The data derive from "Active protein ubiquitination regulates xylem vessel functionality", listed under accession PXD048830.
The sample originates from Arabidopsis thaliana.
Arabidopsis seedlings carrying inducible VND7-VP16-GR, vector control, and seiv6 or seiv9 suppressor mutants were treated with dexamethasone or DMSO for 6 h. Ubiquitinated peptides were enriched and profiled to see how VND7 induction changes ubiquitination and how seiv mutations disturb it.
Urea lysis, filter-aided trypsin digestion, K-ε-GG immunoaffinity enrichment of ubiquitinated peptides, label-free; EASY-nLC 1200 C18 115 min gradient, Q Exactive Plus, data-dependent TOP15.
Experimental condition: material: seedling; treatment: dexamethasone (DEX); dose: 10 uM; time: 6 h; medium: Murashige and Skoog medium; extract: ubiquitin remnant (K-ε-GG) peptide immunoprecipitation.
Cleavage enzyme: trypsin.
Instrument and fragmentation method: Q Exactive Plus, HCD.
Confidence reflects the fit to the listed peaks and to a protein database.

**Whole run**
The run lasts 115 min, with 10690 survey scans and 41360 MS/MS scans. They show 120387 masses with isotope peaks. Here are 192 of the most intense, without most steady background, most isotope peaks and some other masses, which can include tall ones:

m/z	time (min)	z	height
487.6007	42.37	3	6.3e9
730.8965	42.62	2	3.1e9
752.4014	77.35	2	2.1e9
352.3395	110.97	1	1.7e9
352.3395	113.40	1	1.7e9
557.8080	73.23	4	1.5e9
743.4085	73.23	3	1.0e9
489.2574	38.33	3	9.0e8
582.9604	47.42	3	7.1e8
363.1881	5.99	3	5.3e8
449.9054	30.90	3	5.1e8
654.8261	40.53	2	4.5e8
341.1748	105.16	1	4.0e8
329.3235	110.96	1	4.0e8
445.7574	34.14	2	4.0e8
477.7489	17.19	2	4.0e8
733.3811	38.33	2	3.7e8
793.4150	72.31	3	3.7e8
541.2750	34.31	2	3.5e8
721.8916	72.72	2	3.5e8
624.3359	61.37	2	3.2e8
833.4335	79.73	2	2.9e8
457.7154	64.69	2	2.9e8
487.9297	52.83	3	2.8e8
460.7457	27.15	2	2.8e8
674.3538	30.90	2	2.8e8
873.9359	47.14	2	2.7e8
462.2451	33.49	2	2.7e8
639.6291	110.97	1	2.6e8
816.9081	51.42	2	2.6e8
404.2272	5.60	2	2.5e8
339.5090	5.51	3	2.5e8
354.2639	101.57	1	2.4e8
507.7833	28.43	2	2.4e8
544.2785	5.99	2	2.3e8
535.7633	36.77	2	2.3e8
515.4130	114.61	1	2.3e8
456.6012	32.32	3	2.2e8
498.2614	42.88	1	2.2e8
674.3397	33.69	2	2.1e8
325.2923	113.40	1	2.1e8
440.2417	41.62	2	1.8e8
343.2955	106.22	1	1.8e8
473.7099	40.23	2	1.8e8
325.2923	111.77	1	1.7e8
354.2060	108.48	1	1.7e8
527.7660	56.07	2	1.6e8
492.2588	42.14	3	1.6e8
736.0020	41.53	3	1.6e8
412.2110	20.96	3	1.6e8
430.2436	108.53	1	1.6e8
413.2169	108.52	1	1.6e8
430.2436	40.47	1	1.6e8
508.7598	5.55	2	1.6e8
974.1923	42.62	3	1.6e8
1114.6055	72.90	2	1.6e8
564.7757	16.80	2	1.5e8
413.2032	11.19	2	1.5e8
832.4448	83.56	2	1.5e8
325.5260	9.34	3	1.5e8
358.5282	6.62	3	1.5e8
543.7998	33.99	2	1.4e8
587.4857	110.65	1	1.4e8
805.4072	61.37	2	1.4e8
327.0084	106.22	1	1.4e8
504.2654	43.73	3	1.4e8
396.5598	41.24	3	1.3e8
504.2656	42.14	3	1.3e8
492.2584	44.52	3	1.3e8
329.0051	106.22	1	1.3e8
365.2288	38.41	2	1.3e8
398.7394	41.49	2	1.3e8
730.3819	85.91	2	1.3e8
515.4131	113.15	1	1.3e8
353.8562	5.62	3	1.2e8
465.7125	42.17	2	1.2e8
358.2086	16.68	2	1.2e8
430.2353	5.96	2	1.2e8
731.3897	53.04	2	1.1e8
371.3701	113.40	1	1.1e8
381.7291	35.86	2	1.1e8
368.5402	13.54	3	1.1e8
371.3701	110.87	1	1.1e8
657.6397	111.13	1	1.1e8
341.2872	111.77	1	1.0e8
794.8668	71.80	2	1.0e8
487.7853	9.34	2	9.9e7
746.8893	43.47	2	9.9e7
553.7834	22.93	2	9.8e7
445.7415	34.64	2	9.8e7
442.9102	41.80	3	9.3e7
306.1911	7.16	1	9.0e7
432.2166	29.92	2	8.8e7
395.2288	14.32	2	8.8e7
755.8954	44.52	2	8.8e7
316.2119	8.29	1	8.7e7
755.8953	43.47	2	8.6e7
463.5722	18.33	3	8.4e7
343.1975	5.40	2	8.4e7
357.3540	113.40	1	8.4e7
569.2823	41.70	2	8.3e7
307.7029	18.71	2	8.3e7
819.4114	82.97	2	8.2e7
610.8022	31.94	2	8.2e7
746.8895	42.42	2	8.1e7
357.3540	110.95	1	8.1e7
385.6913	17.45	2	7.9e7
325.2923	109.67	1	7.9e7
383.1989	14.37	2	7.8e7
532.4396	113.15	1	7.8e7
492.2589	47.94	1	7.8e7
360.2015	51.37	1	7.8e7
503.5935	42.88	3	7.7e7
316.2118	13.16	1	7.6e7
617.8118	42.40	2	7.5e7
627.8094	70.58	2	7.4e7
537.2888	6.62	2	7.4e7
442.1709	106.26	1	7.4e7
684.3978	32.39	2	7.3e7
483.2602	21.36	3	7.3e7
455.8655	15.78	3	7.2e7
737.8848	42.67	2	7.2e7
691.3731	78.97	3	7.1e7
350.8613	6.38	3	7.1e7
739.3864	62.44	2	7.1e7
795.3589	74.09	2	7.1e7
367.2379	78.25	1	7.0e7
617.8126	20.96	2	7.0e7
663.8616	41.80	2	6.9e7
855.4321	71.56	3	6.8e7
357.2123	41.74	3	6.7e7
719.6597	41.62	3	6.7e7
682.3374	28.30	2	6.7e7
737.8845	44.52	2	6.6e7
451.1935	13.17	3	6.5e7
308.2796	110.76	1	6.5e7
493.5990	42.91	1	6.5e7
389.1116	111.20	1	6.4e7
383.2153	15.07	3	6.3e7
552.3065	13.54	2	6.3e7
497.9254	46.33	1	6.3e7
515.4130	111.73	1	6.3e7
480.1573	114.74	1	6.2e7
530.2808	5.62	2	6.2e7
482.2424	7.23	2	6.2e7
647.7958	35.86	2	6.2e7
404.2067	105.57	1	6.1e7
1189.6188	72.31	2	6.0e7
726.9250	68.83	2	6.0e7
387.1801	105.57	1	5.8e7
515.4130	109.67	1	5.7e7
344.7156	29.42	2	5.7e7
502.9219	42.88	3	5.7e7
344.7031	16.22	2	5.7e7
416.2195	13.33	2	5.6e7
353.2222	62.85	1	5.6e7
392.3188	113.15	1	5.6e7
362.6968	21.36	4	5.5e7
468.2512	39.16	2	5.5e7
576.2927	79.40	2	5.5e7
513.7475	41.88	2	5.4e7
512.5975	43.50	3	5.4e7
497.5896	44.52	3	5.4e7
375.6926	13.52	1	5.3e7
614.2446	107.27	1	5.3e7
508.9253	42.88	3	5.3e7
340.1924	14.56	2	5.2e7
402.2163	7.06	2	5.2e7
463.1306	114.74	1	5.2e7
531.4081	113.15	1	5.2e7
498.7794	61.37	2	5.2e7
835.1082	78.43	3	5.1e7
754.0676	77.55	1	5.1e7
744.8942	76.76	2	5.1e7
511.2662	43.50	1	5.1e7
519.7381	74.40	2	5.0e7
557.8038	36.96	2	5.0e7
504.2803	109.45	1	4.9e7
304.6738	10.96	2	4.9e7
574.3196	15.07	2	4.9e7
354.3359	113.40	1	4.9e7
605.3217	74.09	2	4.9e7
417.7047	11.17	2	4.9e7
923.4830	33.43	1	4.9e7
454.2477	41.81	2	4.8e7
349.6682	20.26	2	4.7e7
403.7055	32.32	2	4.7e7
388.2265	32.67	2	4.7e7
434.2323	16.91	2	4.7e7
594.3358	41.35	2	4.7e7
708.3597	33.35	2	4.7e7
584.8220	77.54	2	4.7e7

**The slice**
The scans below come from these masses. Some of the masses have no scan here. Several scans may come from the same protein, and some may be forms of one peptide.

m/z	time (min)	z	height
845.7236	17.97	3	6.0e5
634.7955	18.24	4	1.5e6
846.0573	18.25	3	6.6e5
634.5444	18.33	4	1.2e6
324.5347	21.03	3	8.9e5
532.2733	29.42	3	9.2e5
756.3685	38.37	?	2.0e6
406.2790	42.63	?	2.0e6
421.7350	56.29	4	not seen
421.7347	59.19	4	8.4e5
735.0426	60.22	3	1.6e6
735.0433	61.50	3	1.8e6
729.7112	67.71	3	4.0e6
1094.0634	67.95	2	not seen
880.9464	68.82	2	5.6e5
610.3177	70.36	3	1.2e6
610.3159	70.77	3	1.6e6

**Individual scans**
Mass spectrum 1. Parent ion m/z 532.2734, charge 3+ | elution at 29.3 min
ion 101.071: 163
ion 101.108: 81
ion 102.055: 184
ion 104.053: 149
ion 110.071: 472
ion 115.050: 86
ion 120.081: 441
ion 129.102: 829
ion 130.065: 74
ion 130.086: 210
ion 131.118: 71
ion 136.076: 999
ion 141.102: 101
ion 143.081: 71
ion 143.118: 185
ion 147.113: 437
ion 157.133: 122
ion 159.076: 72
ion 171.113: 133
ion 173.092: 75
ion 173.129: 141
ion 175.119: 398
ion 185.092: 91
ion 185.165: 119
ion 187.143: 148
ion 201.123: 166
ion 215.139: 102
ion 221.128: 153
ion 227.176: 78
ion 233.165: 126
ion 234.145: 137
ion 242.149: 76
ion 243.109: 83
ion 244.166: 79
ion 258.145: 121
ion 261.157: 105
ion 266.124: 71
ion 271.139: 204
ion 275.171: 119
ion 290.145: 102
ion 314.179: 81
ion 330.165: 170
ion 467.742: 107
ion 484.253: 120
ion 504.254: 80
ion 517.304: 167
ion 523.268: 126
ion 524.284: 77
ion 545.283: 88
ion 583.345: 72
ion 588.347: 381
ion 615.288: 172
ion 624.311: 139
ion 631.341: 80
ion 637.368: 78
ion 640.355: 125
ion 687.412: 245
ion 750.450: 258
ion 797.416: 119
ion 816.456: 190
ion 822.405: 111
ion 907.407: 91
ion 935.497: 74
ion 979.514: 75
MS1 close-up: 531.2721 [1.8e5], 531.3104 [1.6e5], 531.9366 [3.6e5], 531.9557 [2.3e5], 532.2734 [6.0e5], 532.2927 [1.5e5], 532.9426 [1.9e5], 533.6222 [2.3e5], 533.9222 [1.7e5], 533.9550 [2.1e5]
Match: IQQNMYEVAK[GG]QK as its M+1 isotope
ID confidence: firm, 99%
Fragment ions: y1 at 147.113, y2 at 275.171, y3 at 517.304, y4 at 588.347, y5 at 687.412, y6 at 816.456, y7 at 979.514, b2 at 242.149, b4 at 484.253, b5 at 615.288, b7 at 907.407, y1-18 at 129.102, y1-17 at 130.086, y2-17 at 258.145, immonium Q at 101.071, immonium K at 101.108, immonium E at 102.055, immonium M at 104.053, immonium Y at 136.076

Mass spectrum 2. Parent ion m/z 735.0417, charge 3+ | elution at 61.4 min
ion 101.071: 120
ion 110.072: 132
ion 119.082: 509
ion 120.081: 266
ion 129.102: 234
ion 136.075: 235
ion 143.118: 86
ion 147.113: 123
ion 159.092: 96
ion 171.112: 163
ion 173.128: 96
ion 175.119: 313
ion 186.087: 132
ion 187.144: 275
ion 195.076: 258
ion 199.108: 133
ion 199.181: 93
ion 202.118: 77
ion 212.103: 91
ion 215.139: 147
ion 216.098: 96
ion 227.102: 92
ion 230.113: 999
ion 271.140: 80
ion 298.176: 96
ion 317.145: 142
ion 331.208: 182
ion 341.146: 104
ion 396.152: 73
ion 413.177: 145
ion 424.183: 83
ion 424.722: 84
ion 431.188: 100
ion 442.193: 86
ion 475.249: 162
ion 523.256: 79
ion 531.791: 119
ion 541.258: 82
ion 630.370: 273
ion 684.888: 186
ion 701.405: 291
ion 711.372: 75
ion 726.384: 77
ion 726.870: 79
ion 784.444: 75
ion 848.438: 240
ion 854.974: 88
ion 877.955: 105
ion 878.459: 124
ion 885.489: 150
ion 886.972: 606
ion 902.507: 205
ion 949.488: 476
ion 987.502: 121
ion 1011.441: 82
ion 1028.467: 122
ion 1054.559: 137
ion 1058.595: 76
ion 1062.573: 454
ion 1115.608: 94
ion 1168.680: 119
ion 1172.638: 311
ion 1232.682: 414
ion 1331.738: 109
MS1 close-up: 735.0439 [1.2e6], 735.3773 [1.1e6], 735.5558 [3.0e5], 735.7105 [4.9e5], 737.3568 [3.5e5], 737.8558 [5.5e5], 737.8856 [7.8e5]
Match: TQSNPENTVGILTM[Oxidation]AGK[GG]GVR
ID confidence: firm, 99%
Fragment ions: y1 at 175.119, y3 at 331.208, y5 at 630.370, y6 at 701.405, y7 at 848.438, y7^2+ at 424.722, y8 at 949.488, y8^2+ at 475.249, y9 at 1062.573, y9^2+ at 531.791, y11 at 1232.682, y12 at 1331.738, y16^2+ at 886.972, y18^2+ at 987.502, b2 at 230.113, b3 at 317.145, b4 at 431.188, b10 at 1028.467, y7-64 at 784.444, y8-64 at 885.489, y11-64 at 1168.680, y16-64^2+ at 854.974, y16-18^2+ at 877.955, y16-17^2+ at 878.459, b2-18 at 212.103, b4-18 at 413.177, b10-17 at 1011.441, a2 at 202.118, internal GI-28 at 143.118, internal GI at 171.112, internal LT-28 at 187.144, internal PE-28 at 199.108, internal LT at 215.139, internal QS at 216.098, internal PE at 227.102, internal NPE at 341.146, internal PENT at 442.193, internal PENTV at 541.258, immonium Q at 101.071

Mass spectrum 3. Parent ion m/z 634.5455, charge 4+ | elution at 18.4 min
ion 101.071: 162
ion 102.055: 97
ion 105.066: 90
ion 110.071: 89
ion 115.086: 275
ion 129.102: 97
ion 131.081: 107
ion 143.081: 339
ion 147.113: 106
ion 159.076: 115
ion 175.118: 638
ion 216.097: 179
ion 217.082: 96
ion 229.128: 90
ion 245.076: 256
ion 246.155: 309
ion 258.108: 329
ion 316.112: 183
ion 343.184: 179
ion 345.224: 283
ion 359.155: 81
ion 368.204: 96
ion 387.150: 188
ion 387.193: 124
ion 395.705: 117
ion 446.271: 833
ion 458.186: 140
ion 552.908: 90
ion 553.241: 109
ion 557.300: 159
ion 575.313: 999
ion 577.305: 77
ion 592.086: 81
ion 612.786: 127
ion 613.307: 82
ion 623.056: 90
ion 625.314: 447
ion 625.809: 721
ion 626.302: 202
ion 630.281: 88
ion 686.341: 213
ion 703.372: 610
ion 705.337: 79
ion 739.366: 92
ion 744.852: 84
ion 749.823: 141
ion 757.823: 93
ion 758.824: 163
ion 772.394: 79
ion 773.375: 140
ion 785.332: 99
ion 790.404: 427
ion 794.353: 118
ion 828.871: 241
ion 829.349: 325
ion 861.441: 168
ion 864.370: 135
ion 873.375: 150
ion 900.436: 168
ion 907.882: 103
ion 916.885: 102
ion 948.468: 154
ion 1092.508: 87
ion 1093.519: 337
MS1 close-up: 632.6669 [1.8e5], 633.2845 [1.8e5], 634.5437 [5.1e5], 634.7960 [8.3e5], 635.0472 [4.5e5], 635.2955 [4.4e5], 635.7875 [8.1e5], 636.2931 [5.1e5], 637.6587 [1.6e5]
Match: AADEAGQKDK[GG]DGDTASASQETVAR
ID confidence: tentative, 55%
Next best: AADEAGQK[GG]DKDGDTASASQETVAR [tentative, 40%]
Fragment ions (top candidate): y1 at 175.118, y2 at 246.155, y3 at 345.224, y4 at 446.271, y5 at 575.313, y6 at 703.372, y7 at 790.404, y7^2+ at 395.705, y8 at 861.441, y9 at 948.468, b2 at 143.081, b3 at 258.108, b4 at 387.150, b5 at 458.186, b14^2+ at 758.824, b15^2+ at 794.353, b17^2+ at 873.375, y2-17 at 229.128, y5-18 at 557.300, y6-17 at 686.341, y6-18^2+ at 343.184, y7-18 at 772.394, y7-17 at 773.375, y7-17^2+ at 387.193, b14-18^2+ at 749.823, b15-18^2+ at 785.332, b16-17^2+ at 829.349, b17-18^2+ at 864.370, b18-18^2+ at 907.882, a2 at 115.086, a4 at 359.155, p-17^4+ at 630.281, internal AS-28 at 131.081, internal AS at 159.076, internal SQ at 216.097, internal DT at 217.082, internal DE at 245.076, internal ADE at 316.112, immonium Q at 101.071, immonium E at 102.055

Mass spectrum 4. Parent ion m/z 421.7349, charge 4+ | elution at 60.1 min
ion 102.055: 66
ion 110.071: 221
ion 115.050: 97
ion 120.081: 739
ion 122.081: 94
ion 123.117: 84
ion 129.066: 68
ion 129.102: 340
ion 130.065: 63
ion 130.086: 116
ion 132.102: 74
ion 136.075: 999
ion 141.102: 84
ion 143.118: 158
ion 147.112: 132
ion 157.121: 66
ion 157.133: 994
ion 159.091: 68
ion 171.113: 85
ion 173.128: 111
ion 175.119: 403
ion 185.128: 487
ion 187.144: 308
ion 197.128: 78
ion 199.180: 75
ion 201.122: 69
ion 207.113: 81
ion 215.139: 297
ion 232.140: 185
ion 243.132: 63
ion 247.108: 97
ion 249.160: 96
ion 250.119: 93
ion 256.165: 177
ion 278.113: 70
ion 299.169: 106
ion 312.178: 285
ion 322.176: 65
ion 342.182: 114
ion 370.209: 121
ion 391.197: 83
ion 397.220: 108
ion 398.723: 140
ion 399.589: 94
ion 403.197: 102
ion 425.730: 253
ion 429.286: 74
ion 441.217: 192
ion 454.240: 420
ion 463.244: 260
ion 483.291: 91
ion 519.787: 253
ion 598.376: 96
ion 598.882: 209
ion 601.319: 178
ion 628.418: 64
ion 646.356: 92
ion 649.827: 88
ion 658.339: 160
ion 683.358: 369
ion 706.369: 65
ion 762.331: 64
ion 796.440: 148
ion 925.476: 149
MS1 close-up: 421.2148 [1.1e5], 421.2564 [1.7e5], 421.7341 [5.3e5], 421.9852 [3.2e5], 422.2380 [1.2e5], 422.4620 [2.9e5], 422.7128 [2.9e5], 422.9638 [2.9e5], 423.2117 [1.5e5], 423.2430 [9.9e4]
Match: ALALNYLEIK[GG]EHR
ID confidence: firm, 99%
Fragment ions: y1 at 175.119, y2 at 312.178, y3 at 441.217, y4 at 683.358, y4^2+ at 342.182, y5 at 796.440, y5^2+ at 398.723, y6 at 925.476, y6^2+ at 463.244, y7^2+ at 519.787, y8^2+ at 601.319, y9^2+ at 658.339, b2 at 185.128, b3 at 256.165, b5 at 483.291, b6 at 646.356, y6-18^2+ at 454.240, y9-17^2+ at 649.827, y10-17^2+ at 706.369, a2 at 157.133, internal LE-28 at 215.139, internal LE at 243.132, internal NY-28 at 250.119, internal NY at 278.113, internal ALN at 299.169, internal LNY at 391.197, immonium E at 102.055, immonium H at 110.071, immonium Y at 136.075

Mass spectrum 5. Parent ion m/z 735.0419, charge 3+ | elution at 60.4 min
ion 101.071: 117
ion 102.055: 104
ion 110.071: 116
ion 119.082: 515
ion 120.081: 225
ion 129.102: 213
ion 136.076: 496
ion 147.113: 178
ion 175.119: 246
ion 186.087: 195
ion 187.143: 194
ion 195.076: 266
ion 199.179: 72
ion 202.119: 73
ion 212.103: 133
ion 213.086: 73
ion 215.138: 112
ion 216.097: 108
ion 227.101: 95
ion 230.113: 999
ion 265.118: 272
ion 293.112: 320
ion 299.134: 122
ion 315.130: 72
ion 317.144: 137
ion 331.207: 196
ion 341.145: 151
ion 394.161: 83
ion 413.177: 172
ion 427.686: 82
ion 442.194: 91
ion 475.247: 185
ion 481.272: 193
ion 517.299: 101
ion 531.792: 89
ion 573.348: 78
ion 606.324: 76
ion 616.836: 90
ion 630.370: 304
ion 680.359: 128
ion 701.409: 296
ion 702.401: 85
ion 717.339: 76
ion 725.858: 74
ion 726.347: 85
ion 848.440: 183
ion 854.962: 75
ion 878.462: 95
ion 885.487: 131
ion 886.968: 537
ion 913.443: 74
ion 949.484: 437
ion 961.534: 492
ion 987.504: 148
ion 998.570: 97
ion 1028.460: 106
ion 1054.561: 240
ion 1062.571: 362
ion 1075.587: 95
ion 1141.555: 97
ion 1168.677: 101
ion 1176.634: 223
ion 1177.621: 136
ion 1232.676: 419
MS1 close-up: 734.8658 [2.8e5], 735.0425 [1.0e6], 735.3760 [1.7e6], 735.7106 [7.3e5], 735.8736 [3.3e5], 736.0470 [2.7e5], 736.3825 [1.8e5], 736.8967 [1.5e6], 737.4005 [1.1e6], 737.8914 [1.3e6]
The same precursor as scan 2. Shared peaks include that scan's y7, y8, y8^2+, y9, y9^2+, y11, y16^2+ and y18^2+.
Match: TQSNPENTVGILTM[Oxidation]AGK[GG]GVR
ID confidence: firm, 99%
Fragment ions: y1 at 175.119, y3 at 331.207, y4 at 573.348, y5 at 630.370, y6 at 701.409, y7 at 848.440, y8 at 949.484, y8^2+ at 475.247, y9 at 1062.571, y9^2+ at 531.792, y11 at 1232.676, y11^2+ at 616.836, y16^2+ at 886.968, y18^2+ at 987.504, b2 at 230.113, b3 at 317.144, b10 at 1028.460, b11 at 1141.555, y8-64 at 885.487, y9-64 at 998.570, y11-64 at 1168.677, y16-17^2+ at 878.462, b2-18 at 212.103, b2-17 at 213.086, b3-18 at 299.134, b4-18 at 413.177, a2 at 202.119, internal LT-28 at 187.143, internal LT at 215.138, internal QS at 216.097, internal PE at 227.101, internal NPE at 341.145, internal PENT at 442.194, immonium Q at 101.071, immonium E at 102.055

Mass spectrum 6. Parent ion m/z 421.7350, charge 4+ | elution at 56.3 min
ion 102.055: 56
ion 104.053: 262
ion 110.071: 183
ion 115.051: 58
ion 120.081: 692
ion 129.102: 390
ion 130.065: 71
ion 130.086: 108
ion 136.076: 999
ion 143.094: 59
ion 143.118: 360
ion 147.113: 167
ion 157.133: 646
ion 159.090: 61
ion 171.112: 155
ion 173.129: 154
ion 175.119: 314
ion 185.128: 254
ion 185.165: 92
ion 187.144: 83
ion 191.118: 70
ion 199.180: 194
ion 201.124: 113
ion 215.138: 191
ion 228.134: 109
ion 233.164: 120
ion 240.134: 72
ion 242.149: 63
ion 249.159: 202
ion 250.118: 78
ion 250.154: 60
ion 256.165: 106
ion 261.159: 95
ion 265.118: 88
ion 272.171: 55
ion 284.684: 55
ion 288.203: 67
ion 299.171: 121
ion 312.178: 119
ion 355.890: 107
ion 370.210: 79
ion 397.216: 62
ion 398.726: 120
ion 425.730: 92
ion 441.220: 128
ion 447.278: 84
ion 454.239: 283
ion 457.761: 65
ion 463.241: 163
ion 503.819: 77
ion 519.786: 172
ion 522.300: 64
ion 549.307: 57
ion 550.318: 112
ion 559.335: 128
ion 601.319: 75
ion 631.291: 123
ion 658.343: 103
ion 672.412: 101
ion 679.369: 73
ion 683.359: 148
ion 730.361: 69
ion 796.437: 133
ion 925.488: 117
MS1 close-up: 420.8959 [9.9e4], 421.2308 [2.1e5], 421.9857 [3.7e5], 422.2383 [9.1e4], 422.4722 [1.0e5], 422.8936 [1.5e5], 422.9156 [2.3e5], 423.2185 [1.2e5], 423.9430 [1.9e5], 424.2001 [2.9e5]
The same precursor as scan 4, but 4 min earlier. Recurring here: scan 4's y4, y5, y5^2+, y6, y6^2+, y7^2+, y8^2+ and y9^2+.
Match: ALALNYLEIK[GG]EHR
ID confidence: firm, 99%
Fragment ions: y1 at 175.119, y2 at 312.178, y3 at 441.220, y4 at 683.359, y5 at 796.437, y5^2+ at 398.726, y6 at 925.488, y6^2+ at 463.241, y7^2+ at 519.786, y8^2+ at 601.319, y9^2+ at 658.343, b2 at 185.128, b3 at 256.165, y6-18^2+ at 454.239, a2 at 157.133, internal LN at 228.134, internal ALN at 299.171, immonium E at 102.055, immonium H at 110.071, immonium Y at 136.076

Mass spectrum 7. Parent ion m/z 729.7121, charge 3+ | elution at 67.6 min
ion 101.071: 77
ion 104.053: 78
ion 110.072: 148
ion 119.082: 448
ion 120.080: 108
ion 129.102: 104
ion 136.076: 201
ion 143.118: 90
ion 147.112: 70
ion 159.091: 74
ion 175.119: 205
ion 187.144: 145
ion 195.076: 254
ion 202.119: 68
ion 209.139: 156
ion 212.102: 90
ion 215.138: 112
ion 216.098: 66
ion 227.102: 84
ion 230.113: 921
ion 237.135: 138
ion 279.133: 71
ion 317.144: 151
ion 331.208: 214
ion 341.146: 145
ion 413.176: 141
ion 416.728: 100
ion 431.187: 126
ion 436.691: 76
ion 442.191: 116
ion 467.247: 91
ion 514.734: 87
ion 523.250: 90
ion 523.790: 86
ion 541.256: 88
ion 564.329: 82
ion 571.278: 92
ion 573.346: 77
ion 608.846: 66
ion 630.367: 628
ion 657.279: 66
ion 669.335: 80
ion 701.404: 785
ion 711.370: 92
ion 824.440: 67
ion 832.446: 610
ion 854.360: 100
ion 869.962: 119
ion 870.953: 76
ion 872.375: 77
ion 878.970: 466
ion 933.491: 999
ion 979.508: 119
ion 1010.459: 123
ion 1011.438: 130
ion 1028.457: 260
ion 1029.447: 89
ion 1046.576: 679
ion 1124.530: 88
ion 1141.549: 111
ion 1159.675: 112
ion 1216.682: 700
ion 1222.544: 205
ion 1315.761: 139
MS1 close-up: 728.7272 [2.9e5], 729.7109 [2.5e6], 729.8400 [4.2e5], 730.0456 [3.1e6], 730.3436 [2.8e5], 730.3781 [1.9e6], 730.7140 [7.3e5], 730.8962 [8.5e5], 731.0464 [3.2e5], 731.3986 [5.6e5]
Against scan 2, this peptide measures about 15.99 Da lighter. Recurring here: scan 2's b2, b3, b4, b10, y1, y3, y5 and y6. Moved by the same mass, divided by the ion's charge: scan 2's y7 to 832.446, y7^2+ to 416.728, y8 to 933.491, y8^2+ to 467.247, y9 to 1046.576.
Match: TQSNPENTVGILTMAGK[GG]GVR
ID confidence: firm, 99%
Fragment ions: y1 at 175.119, y3 at 331.208, y4 at 573.346, y5 at 630.367, y6 at 701.404, y7 at 832.446, y7^2+ at 416.728, y8 at 933.491, y8^2+ at 467.247, y9 at 1046.576, y9^2+ at 523.790, y11 at 1216.682, y11^2+ at 608.846, y12 at 1315.761, y16^2+ at 878.970, y18^2+ at 979.508, b2 at 230.113, b3 at 317.144, b4 at 431.187, b6 at 657.279, b8 at 872.375, b10 at 1028.457, b11 at 1141.549, y16-18^2+ at 869.962, b2-18 at 212.102, b4-18 at 413.176, b8-18 at 854.360, b10-18 at 1010.459, b10-17 at 1011.438, b11-17 at 1124.530, a2 at 202.119, internal LT-28 at 187.144, internal LT at 215.138, internal QS at 216.098, internal PE at 227.102, internal NPE at 341.146, internal PENT at 442.191, immonium Q at 101.071, immonium M at 104.053

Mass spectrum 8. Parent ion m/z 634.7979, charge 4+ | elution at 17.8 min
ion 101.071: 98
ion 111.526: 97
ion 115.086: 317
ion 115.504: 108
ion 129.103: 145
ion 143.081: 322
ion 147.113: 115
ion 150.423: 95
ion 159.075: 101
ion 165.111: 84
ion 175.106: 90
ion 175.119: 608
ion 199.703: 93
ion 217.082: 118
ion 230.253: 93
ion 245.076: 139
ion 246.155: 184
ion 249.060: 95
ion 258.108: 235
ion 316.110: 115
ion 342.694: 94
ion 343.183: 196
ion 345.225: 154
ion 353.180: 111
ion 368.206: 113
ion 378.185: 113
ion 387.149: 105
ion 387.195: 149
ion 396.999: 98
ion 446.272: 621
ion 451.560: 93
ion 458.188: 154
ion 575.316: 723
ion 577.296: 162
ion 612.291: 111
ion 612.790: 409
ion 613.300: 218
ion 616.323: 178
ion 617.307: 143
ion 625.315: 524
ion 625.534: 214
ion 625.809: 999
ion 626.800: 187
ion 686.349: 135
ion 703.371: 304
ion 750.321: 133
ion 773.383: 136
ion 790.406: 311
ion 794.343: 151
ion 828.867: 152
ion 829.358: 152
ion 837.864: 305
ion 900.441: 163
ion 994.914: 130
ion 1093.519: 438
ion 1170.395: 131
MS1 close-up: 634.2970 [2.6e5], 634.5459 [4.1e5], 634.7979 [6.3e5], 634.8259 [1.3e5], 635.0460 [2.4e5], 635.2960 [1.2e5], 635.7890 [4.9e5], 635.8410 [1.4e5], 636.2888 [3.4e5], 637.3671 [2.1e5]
Match: AADEAGQKDK[GG]DGDTASASQETVAR as its M+1 isotope
ID confidence: tentative, 55%
Next best: AADEAGQK[GG]DKDGDTASASQETVAR as its M+1 isotope [tentative, 45%]
Fragment ions (top candidate): y1 at 175.119, y2 at 246.155, y3 at 345.225, y4 at 446.272, y5 at 575.316, y6 at 703.371, y7 at 790.406, b2 at 143.081, b3 at 258.108, b4 at 387.149, b5 at 458.188, b15^2+ at 794.343, b16^2+ at 837.864, y6-17 at 686.349, y6-18^2+ at 343.183, y7-17 at 773.383, y7-17^2+ at 387.195, b14-17^2+ at 750.321, b16-18^2+ at 828.867, b16-17^2+ at 829.358, a2 at 115.086, internal AS at 159.075, internal DT at 217.082, internal DE at 245.076, immonium Q at 101.071

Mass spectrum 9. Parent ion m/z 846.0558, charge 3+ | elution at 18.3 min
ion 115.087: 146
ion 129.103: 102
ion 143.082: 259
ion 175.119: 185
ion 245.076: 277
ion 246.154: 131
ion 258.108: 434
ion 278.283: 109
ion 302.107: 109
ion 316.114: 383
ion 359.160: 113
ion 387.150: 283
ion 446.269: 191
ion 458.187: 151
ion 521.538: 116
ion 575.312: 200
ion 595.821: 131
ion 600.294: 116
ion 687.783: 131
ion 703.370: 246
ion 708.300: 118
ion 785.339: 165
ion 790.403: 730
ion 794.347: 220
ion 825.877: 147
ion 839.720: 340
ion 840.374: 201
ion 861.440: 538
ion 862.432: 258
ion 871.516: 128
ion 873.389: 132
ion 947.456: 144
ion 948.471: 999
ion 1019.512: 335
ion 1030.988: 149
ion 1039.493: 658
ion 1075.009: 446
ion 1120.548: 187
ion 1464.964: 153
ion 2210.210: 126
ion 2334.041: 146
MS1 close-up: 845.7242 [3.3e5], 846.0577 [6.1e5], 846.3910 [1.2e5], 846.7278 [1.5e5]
Match: AADEAGQK[GG]DKDGDTASASQETVAR as its M+1 isotope
ID confidence: good, 85%
Next best: AADEAGQKDK[GG]DGDTASASQETVAR as its M+1 isotope [speculative, 15%]
Fragment ions (top candidate): y1 at 175.119, y2 at 246.154, y4 at 446.269, y5 at 575.312, y6 at 703.370, y7 at 790.403, y8 at 861.440, y9 at 948.471, y10 at 1019.512, y11 at 1120.548, y16^2+ at 825.877, y19^2+ at 1039.493, y20^2+ at 1075.009, b2 at 143.082, b3 at 258.108, b4 at 387.150, b5 at 458.187, b13^2+ at 708.300, b15^2+ at 794.347, b17^2+ at 873.389, y19-17^2+ at 1030.988, b15-18^2+ at 785.339, a2 at 115.087, p-18^3+ at 839.720, internal DE at 245.076, internal ADE at 316.114

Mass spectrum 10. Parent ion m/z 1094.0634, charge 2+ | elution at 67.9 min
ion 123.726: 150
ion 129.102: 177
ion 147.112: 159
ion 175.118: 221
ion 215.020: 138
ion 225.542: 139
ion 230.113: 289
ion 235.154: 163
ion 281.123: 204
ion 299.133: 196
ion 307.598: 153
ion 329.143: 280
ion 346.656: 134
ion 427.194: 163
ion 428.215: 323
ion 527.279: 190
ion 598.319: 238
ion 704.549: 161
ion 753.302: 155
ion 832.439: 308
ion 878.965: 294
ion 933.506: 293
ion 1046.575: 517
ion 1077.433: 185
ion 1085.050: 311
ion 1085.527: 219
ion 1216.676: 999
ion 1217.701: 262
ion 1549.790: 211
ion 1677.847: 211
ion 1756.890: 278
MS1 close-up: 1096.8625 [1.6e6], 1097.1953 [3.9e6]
The same neutral mass as scan 7, at another charge and at about the same time. Recurring here: that scan's b2, y1, y7, y9, y11 and y16^2+.
Match: TQSNPENTVGILTMAGK[GG]GVR
ID confidence: good, 90%
Fragment ions: y1 at 175.118, y7 at 832.439, y9 at 1046.575, y11 at 1216.676, y16^2+ at 878.965, b2 at 230.113, b3-18 at 299.133, b7-18 at 753.302, p-18^2+ at 1085.050, internal QSNP at 427.194

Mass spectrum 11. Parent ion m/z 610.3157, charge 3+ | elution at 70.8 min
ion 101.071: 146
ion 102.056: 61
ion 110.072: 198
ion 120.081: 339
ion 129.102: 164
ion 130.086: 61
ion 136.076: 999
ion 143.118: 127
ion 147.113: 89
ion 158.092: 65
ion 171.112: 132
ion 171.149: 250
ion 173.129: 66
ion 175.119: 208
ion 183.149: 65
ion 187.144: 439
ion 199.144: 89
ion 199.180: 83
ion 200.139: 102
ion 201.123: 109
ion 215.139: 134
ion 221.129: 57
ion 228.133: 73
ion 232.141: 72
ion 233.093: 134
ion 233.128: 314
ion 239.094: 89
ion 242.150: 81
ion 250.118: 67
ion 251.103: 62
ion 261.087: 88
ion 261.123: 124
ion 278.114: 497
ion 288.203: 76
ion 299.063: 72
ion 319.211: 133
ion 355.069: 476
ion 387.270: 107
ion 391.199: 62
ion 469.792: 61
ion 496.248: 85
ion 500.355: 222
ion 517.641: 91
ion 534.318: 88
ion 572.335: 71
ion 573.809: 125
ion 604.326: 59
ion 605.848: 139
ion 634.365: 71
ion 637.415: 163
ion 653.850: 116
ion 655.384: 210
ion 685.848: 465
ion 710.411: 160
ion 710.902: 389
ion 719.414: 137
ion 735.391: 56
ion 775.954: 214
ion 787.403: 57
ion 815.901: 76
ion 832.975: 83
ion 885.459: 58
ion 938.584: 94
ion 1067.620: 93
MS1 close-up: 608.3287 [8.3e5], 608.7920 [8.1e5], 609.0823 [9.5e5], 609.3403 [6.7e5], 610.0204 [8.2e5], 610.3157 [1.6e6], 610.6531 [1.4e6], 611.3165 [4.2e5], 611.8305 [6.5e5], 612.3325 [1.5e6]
Match: VVPYPLQM[Oxidation]FK[GG]TYGR
ID confidence: good, 90%
Fragment ions: y1 at 175.119, y2 at 232.141, y4 at 496.248, y6 at 885.459, y10^2+ at 685.848, y12^2+ at 815.901, b2 at 199.144, y1-17 at 158.092, y10-64^2+ at 653.850, a2 at 171.149, immonium Q at 101.071, immonium F at 120.081, immonium Y at 136.076

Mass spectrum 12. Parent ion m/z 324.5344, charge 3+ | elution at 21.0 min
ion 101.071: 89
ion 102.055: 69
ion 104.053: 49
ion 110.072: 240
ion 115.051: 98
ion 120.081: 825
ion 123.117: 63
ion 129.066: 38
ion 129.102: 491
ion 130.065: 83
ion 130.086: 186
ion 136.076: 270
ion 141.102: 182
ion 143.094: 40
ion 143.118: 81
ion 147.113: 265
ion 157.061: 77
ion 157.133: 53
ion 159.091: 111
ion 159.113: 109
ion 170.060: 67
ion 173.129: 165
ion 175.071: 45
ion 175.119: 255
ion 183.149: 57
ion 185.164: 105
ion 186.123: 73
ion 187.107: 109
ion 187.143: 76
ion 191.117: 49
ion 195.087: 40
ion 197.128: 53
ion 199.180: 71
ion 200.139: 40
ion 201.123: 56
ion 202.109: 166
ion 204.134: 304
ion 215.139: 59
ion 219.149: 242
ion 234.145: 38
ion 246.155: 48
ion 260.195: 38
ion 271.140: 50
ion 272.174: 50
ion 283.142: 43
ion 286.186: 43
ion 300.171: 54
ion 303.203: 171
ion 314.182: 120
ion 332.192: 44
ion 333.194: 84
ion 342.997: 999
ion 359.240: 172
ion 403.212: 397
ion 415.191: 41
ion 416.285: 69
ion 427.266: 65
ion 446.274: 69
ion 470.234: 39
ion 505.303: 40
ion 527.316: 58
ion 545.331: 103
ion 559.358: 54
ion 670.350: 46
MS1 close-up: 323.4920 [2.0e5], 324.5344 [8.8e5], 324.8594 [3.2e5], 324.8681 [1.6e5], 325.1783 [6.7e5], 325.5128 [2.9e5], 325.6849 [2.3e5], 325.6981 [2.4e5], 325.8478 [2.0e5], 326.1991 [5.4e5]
Match: K[GG]ALEIVGK
ID confidence: firm, 99%
Fragment ions: y1 at 147.113, y2 at 204.134, y3 at 303.203, y4 at 416.285, y5 at 545.331, b2 at 314.182, b3 at 427.266, y1-18 at 129.102, y1-17 at 130.086, y2-18 at 186.123, y2-17 at 187.107, y5-18 at 527.316, a2 at 286.186, immonium E at 102.055

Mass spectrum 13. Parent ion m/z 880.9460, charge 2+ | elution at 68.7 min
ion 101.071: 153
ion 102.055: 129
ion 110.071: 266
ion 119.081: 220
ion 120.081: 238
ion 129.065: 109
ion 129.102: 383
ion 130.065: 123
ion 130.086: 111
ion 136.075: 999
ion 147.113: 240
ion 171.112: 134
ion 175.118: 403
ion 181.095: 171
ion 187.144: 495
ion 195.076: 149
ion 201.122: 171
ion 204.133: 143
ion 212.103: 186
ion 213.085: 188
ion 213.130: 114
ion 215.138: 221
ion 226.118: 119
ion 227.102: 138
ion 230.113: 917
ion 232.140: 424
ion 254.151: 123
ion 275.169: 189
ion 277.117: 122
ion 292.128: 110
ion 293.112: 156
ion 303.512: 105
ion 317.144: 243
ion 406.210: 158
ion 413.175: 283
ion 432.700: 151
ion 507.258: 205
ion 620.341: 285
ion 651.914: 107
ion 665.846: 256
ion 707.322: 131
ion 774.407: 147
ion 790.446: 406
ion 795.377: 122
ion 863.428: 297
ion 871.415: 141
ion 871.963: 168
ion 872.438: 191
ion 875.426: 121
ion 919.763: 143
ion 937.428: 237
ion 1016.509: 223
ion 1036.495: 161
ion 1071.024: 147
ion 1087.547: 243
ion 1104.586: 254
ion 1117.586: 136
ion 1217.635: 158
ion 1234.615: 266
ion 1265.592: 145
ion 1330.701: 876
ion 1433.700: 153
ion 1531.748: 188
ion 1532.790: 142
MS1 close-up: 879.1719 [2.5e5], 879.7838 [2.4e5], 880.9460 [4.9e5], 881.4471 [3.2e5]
Compared with scan 10, the neutral mass is about 426.23 Da lighter. Recurring here: scan 10's b2. Moved by the same mass, divided by the ion's charge: scan 10's y7 to 406.210 (y4 here), y9 to 620.341 (y6 here), y11 to 790.446 (y8 here), y16^2+ to 665.846 (y13^2+ here).
Match: TQSNPENTVGILTMAGK
ID confidence: firm, 99%
Fragment ions: y1 at 147.113, y2 at 204.133, y3 at 275.169, y4 at 406.210, y5 at 507.258, y6 at 620.341, y8 at 790.446, y13 at 1330.701, y13^2+ at 665.846, b2 at 230.113, b3 at 317.144, y1-18 at 129.102, y1-17 at 130.086, b2-18 at 212.103, b2-17 at 213.085, b4-18 at 413.175, p-17^2+ at 872.438, immonium Q at 101.071, immonium E at 102.055

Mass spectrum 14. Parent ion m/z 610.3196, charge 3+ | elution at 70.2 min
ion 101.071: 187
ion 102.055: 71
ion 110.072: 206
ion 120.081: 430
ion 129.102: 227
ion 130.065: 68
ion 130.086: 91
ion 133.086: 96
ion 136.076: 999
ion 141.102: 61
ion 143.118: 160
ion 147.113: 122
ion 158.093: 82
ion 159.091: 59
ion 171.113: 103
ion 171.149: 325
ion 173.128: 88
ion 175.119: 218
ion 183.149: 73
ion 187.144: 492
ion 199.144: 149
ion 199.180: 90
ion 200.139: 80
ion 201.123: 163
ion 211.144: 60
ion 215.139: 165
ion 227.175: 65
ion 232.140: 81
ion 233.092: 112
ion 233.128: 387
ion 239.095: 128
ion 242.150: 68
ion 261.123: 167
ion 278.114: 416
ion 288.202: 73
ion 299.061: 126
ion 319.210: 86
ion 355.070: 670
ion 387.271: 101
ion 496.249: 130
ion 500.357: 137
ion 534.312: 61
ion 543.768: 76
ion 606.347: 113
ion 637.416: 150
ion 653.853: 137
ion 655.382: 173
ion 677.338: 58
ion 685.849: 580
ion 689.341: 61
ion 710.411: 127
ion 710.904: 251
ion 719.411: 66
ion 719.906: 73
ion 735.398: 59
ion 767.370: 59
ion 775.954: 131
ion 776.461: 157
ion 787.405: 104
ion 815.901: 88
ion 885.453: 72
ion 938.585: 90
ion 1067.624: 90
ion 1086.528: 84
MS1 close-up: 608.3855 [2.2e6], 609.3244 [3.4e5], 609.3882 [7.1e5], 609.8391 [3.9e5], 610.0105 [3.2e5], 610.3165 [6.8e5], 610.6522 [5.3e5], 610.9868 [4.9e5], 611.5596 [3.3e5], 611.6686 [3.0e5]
The same precursor as scan 11. Shared peaks include that scan's b2, y1, y2, y4, y6, y10^2+ and y12^2+.
Match: VVPYPLQM[Oxidation]FK[GG]TYGR
ID confidence: firm, 99%
Fragment ions: y1 at 175.119, y2 at 232.140, y4 at 496.249, y6 at 885.453, y10^2+ at 685.849, y11^2+ at 767.370, y12^2+ at 815.901, b2 at 199.144, y1-17 at 158.093, y10-17^2+ at 677.338, a2 at 171.149, immonium Q at 101.071, immonium F at 120.081, immonium Y at 136.076

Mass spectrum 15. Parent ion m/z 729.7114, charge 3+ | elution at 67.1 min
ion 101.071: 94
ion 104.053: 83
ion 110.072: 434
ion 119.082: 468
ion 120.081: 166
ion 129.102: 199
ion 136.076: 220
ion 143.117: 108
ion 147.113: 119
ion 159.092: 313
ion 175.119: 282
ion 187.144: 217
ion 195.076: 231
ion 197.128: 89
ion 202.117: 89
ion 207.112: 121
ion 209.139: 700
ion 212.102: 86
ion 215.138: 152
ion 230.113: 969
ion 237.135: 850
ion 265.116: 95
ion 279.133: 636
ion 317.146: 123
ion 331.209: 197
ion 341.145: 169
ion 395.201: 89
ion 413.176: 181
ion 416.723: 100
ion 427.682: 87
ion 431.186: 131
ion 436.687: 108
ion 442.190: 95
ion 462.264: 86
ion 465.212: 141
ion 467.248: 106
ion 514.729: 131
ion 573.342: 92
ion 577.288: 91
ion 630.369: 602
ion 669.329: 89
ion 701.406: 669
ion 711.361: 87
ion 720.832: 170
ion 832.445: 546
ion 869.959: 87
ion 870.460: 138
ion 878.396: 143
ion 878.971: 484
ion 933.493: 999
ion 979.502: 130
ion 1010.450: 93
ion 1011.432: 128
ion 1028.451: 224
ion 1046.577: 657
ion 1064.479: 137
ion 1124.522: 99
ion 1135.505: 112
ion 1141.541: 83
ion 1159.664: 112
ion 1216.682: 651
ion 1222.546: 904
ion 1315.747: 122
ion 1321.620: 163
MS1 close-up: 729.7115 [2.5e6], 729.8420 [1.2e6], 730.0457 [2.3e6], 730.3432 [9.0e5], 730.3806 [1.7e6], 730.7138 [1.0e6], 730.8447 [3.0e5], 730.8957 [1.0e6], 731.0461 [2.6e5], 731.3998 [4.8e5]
Same neutral mass as scan 10, in a different charge state. Shared peaks include scan 10's b2, y1, y7, y9, y11 and y16^2+.
Match: TQSNPENTVGILTMAGK[GG]GVR
ID confidence: firm, 99%
Fragment ions: y1 at 175.119, y3 at 331.209, y4 at 573.342, y5 at 630.369, y6 at 701.406, y7 at 832.445, y7^2+ at 416.723, y8 at 933.493, y8^2+ at 467.248, y9 at 1046.577, y10 at 1159.664, y11 at 1216.682, y12 at 1315.747, y16^2+ at 878.971, y18^2+ at 979.502, b2 at 230.113, b3 at 317.146, b4 at 431.186, b10 at 1028.451, b11 at 1141.541, y16-18^2+ at 869.959, y16-17^2+ at 870.460, b2-18 at 212.102, b4-18 at 413.176, b10-18 at 1010.450, b10-17 at 1011.432, b11-17 at 1124.522, a2 at 202.117, internal LT-28 at 187.144, internal LT-18 at 197.128, internal LT at 215.138, internal NPE at 341.145, internal PENT at 442.190, immonium Q at 101.071, immonium M at 104.053

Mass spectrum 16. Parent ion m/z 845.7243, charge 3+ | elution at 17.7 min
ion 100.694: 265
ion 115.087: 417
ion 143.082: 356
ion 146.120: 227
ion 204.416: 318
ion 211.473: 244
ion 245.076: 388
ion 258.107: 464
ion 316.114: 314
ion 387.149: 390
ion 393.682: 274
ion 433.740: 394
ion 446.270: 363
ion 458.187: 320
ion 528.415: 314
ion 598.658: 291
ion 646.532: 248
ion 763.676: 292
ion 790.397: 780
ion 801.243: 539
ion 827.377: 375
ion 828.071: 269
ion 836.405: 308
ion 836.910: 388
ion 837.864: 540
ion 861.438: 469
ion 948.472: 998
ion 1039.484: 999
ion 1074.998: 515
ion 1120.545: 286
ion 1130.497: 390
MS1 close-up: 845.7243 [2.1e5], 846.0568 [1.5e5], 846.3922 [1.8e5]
Match: AADEAGQKDK[GG]DGDTASASQETVAR
ID confidence: tentative, 55%
Next best: AADEAGQK[GG]DKDGDTASASQETVAR [speculative, 35%]
Fragment ions (top candidate): y4 at 446.270, y7 at 790.397, y8 at 861.438, y9 at 948.472, y11 at 1120.545, y19^2+ at 1039.484, y20^2+ at 1074.998, b2 at 143.082, b3 at 258.107, b4 at 387.149, b5 at 458.187, b16^2+ at 837.864, a2 at 115.087, internal DE at 245.076, internal ADE at 316.114

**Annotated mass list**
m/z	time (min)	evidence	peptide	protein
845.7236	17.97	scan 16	AADEAGQKDK[GG]DGDTASASQETVAR (site uncertain)	RPN10
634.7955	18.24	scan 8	AADEAGQKDK[GG]DGDTASASQETVAR as its M+1 isotope (site uncertain)	RPN10
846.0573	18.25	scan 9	AADEAGQK[GG]DKDGDTASASQETVAR as its M+1 isotope (site uncertain)	RPN10
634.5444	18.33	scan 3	AADEAGQKDK[GG]DGDTASASQETVAR (site uncertain)	RPN10
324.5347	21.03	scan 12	K[GG]ALEIVGK	RPN10
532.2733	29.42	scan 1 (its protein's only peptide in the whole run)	IQQNMYEVAK[GG]QK as its M+1 isotope	At3g62120 (rests on one peptide)
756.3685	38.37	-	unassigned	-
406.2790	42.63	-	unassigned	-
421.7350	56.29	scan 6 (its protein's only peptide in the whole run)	ALALNYLEIK[GG]EHR	HSR4 (rests on one peptide)
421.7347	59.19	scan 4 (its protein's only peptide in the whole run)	ALALNYLEIK[GG]EHR	HSR4 (rests on one peptide)
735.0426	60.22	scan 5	TQSNPENTVGILTM[Oxidation]AGK[GG]GVR	RPN10
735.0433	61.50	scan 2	TQSNPENTVGILTM[Oxidation]AGK[GG]GVR	RPN10
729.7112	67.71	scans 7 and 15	TQSNPENTVGILTMAGK[GG]GVR	RPN10
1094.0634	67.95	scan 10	TQSNPENTVGILTMAGK[GG]GVR	RPN10
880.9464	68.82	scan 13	TQSNPENTVGILTMAGK	RPN10
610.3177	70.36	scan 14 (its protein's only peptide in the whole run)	VVPYPLQM[Oxidation]FK[GG]TYGR	CYP72A15 (rests on one peptide)
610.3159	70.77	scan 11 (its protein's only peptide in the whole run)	VVPYPLQM[Oxidation]FK[GG]TYGR	CYP72A15 (rests on one peptide)

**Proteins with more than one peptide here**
- Scans 2, 3, 5, 7, 8, 9, 10, 12, 13, 15 and 16: 4 peptides of 26S proteasome non-ATPase regulatory subunit 4 homolog (RPN10, P55034). These scans cover residues 41-60, 123-130 and 248-271 of its 386 residues.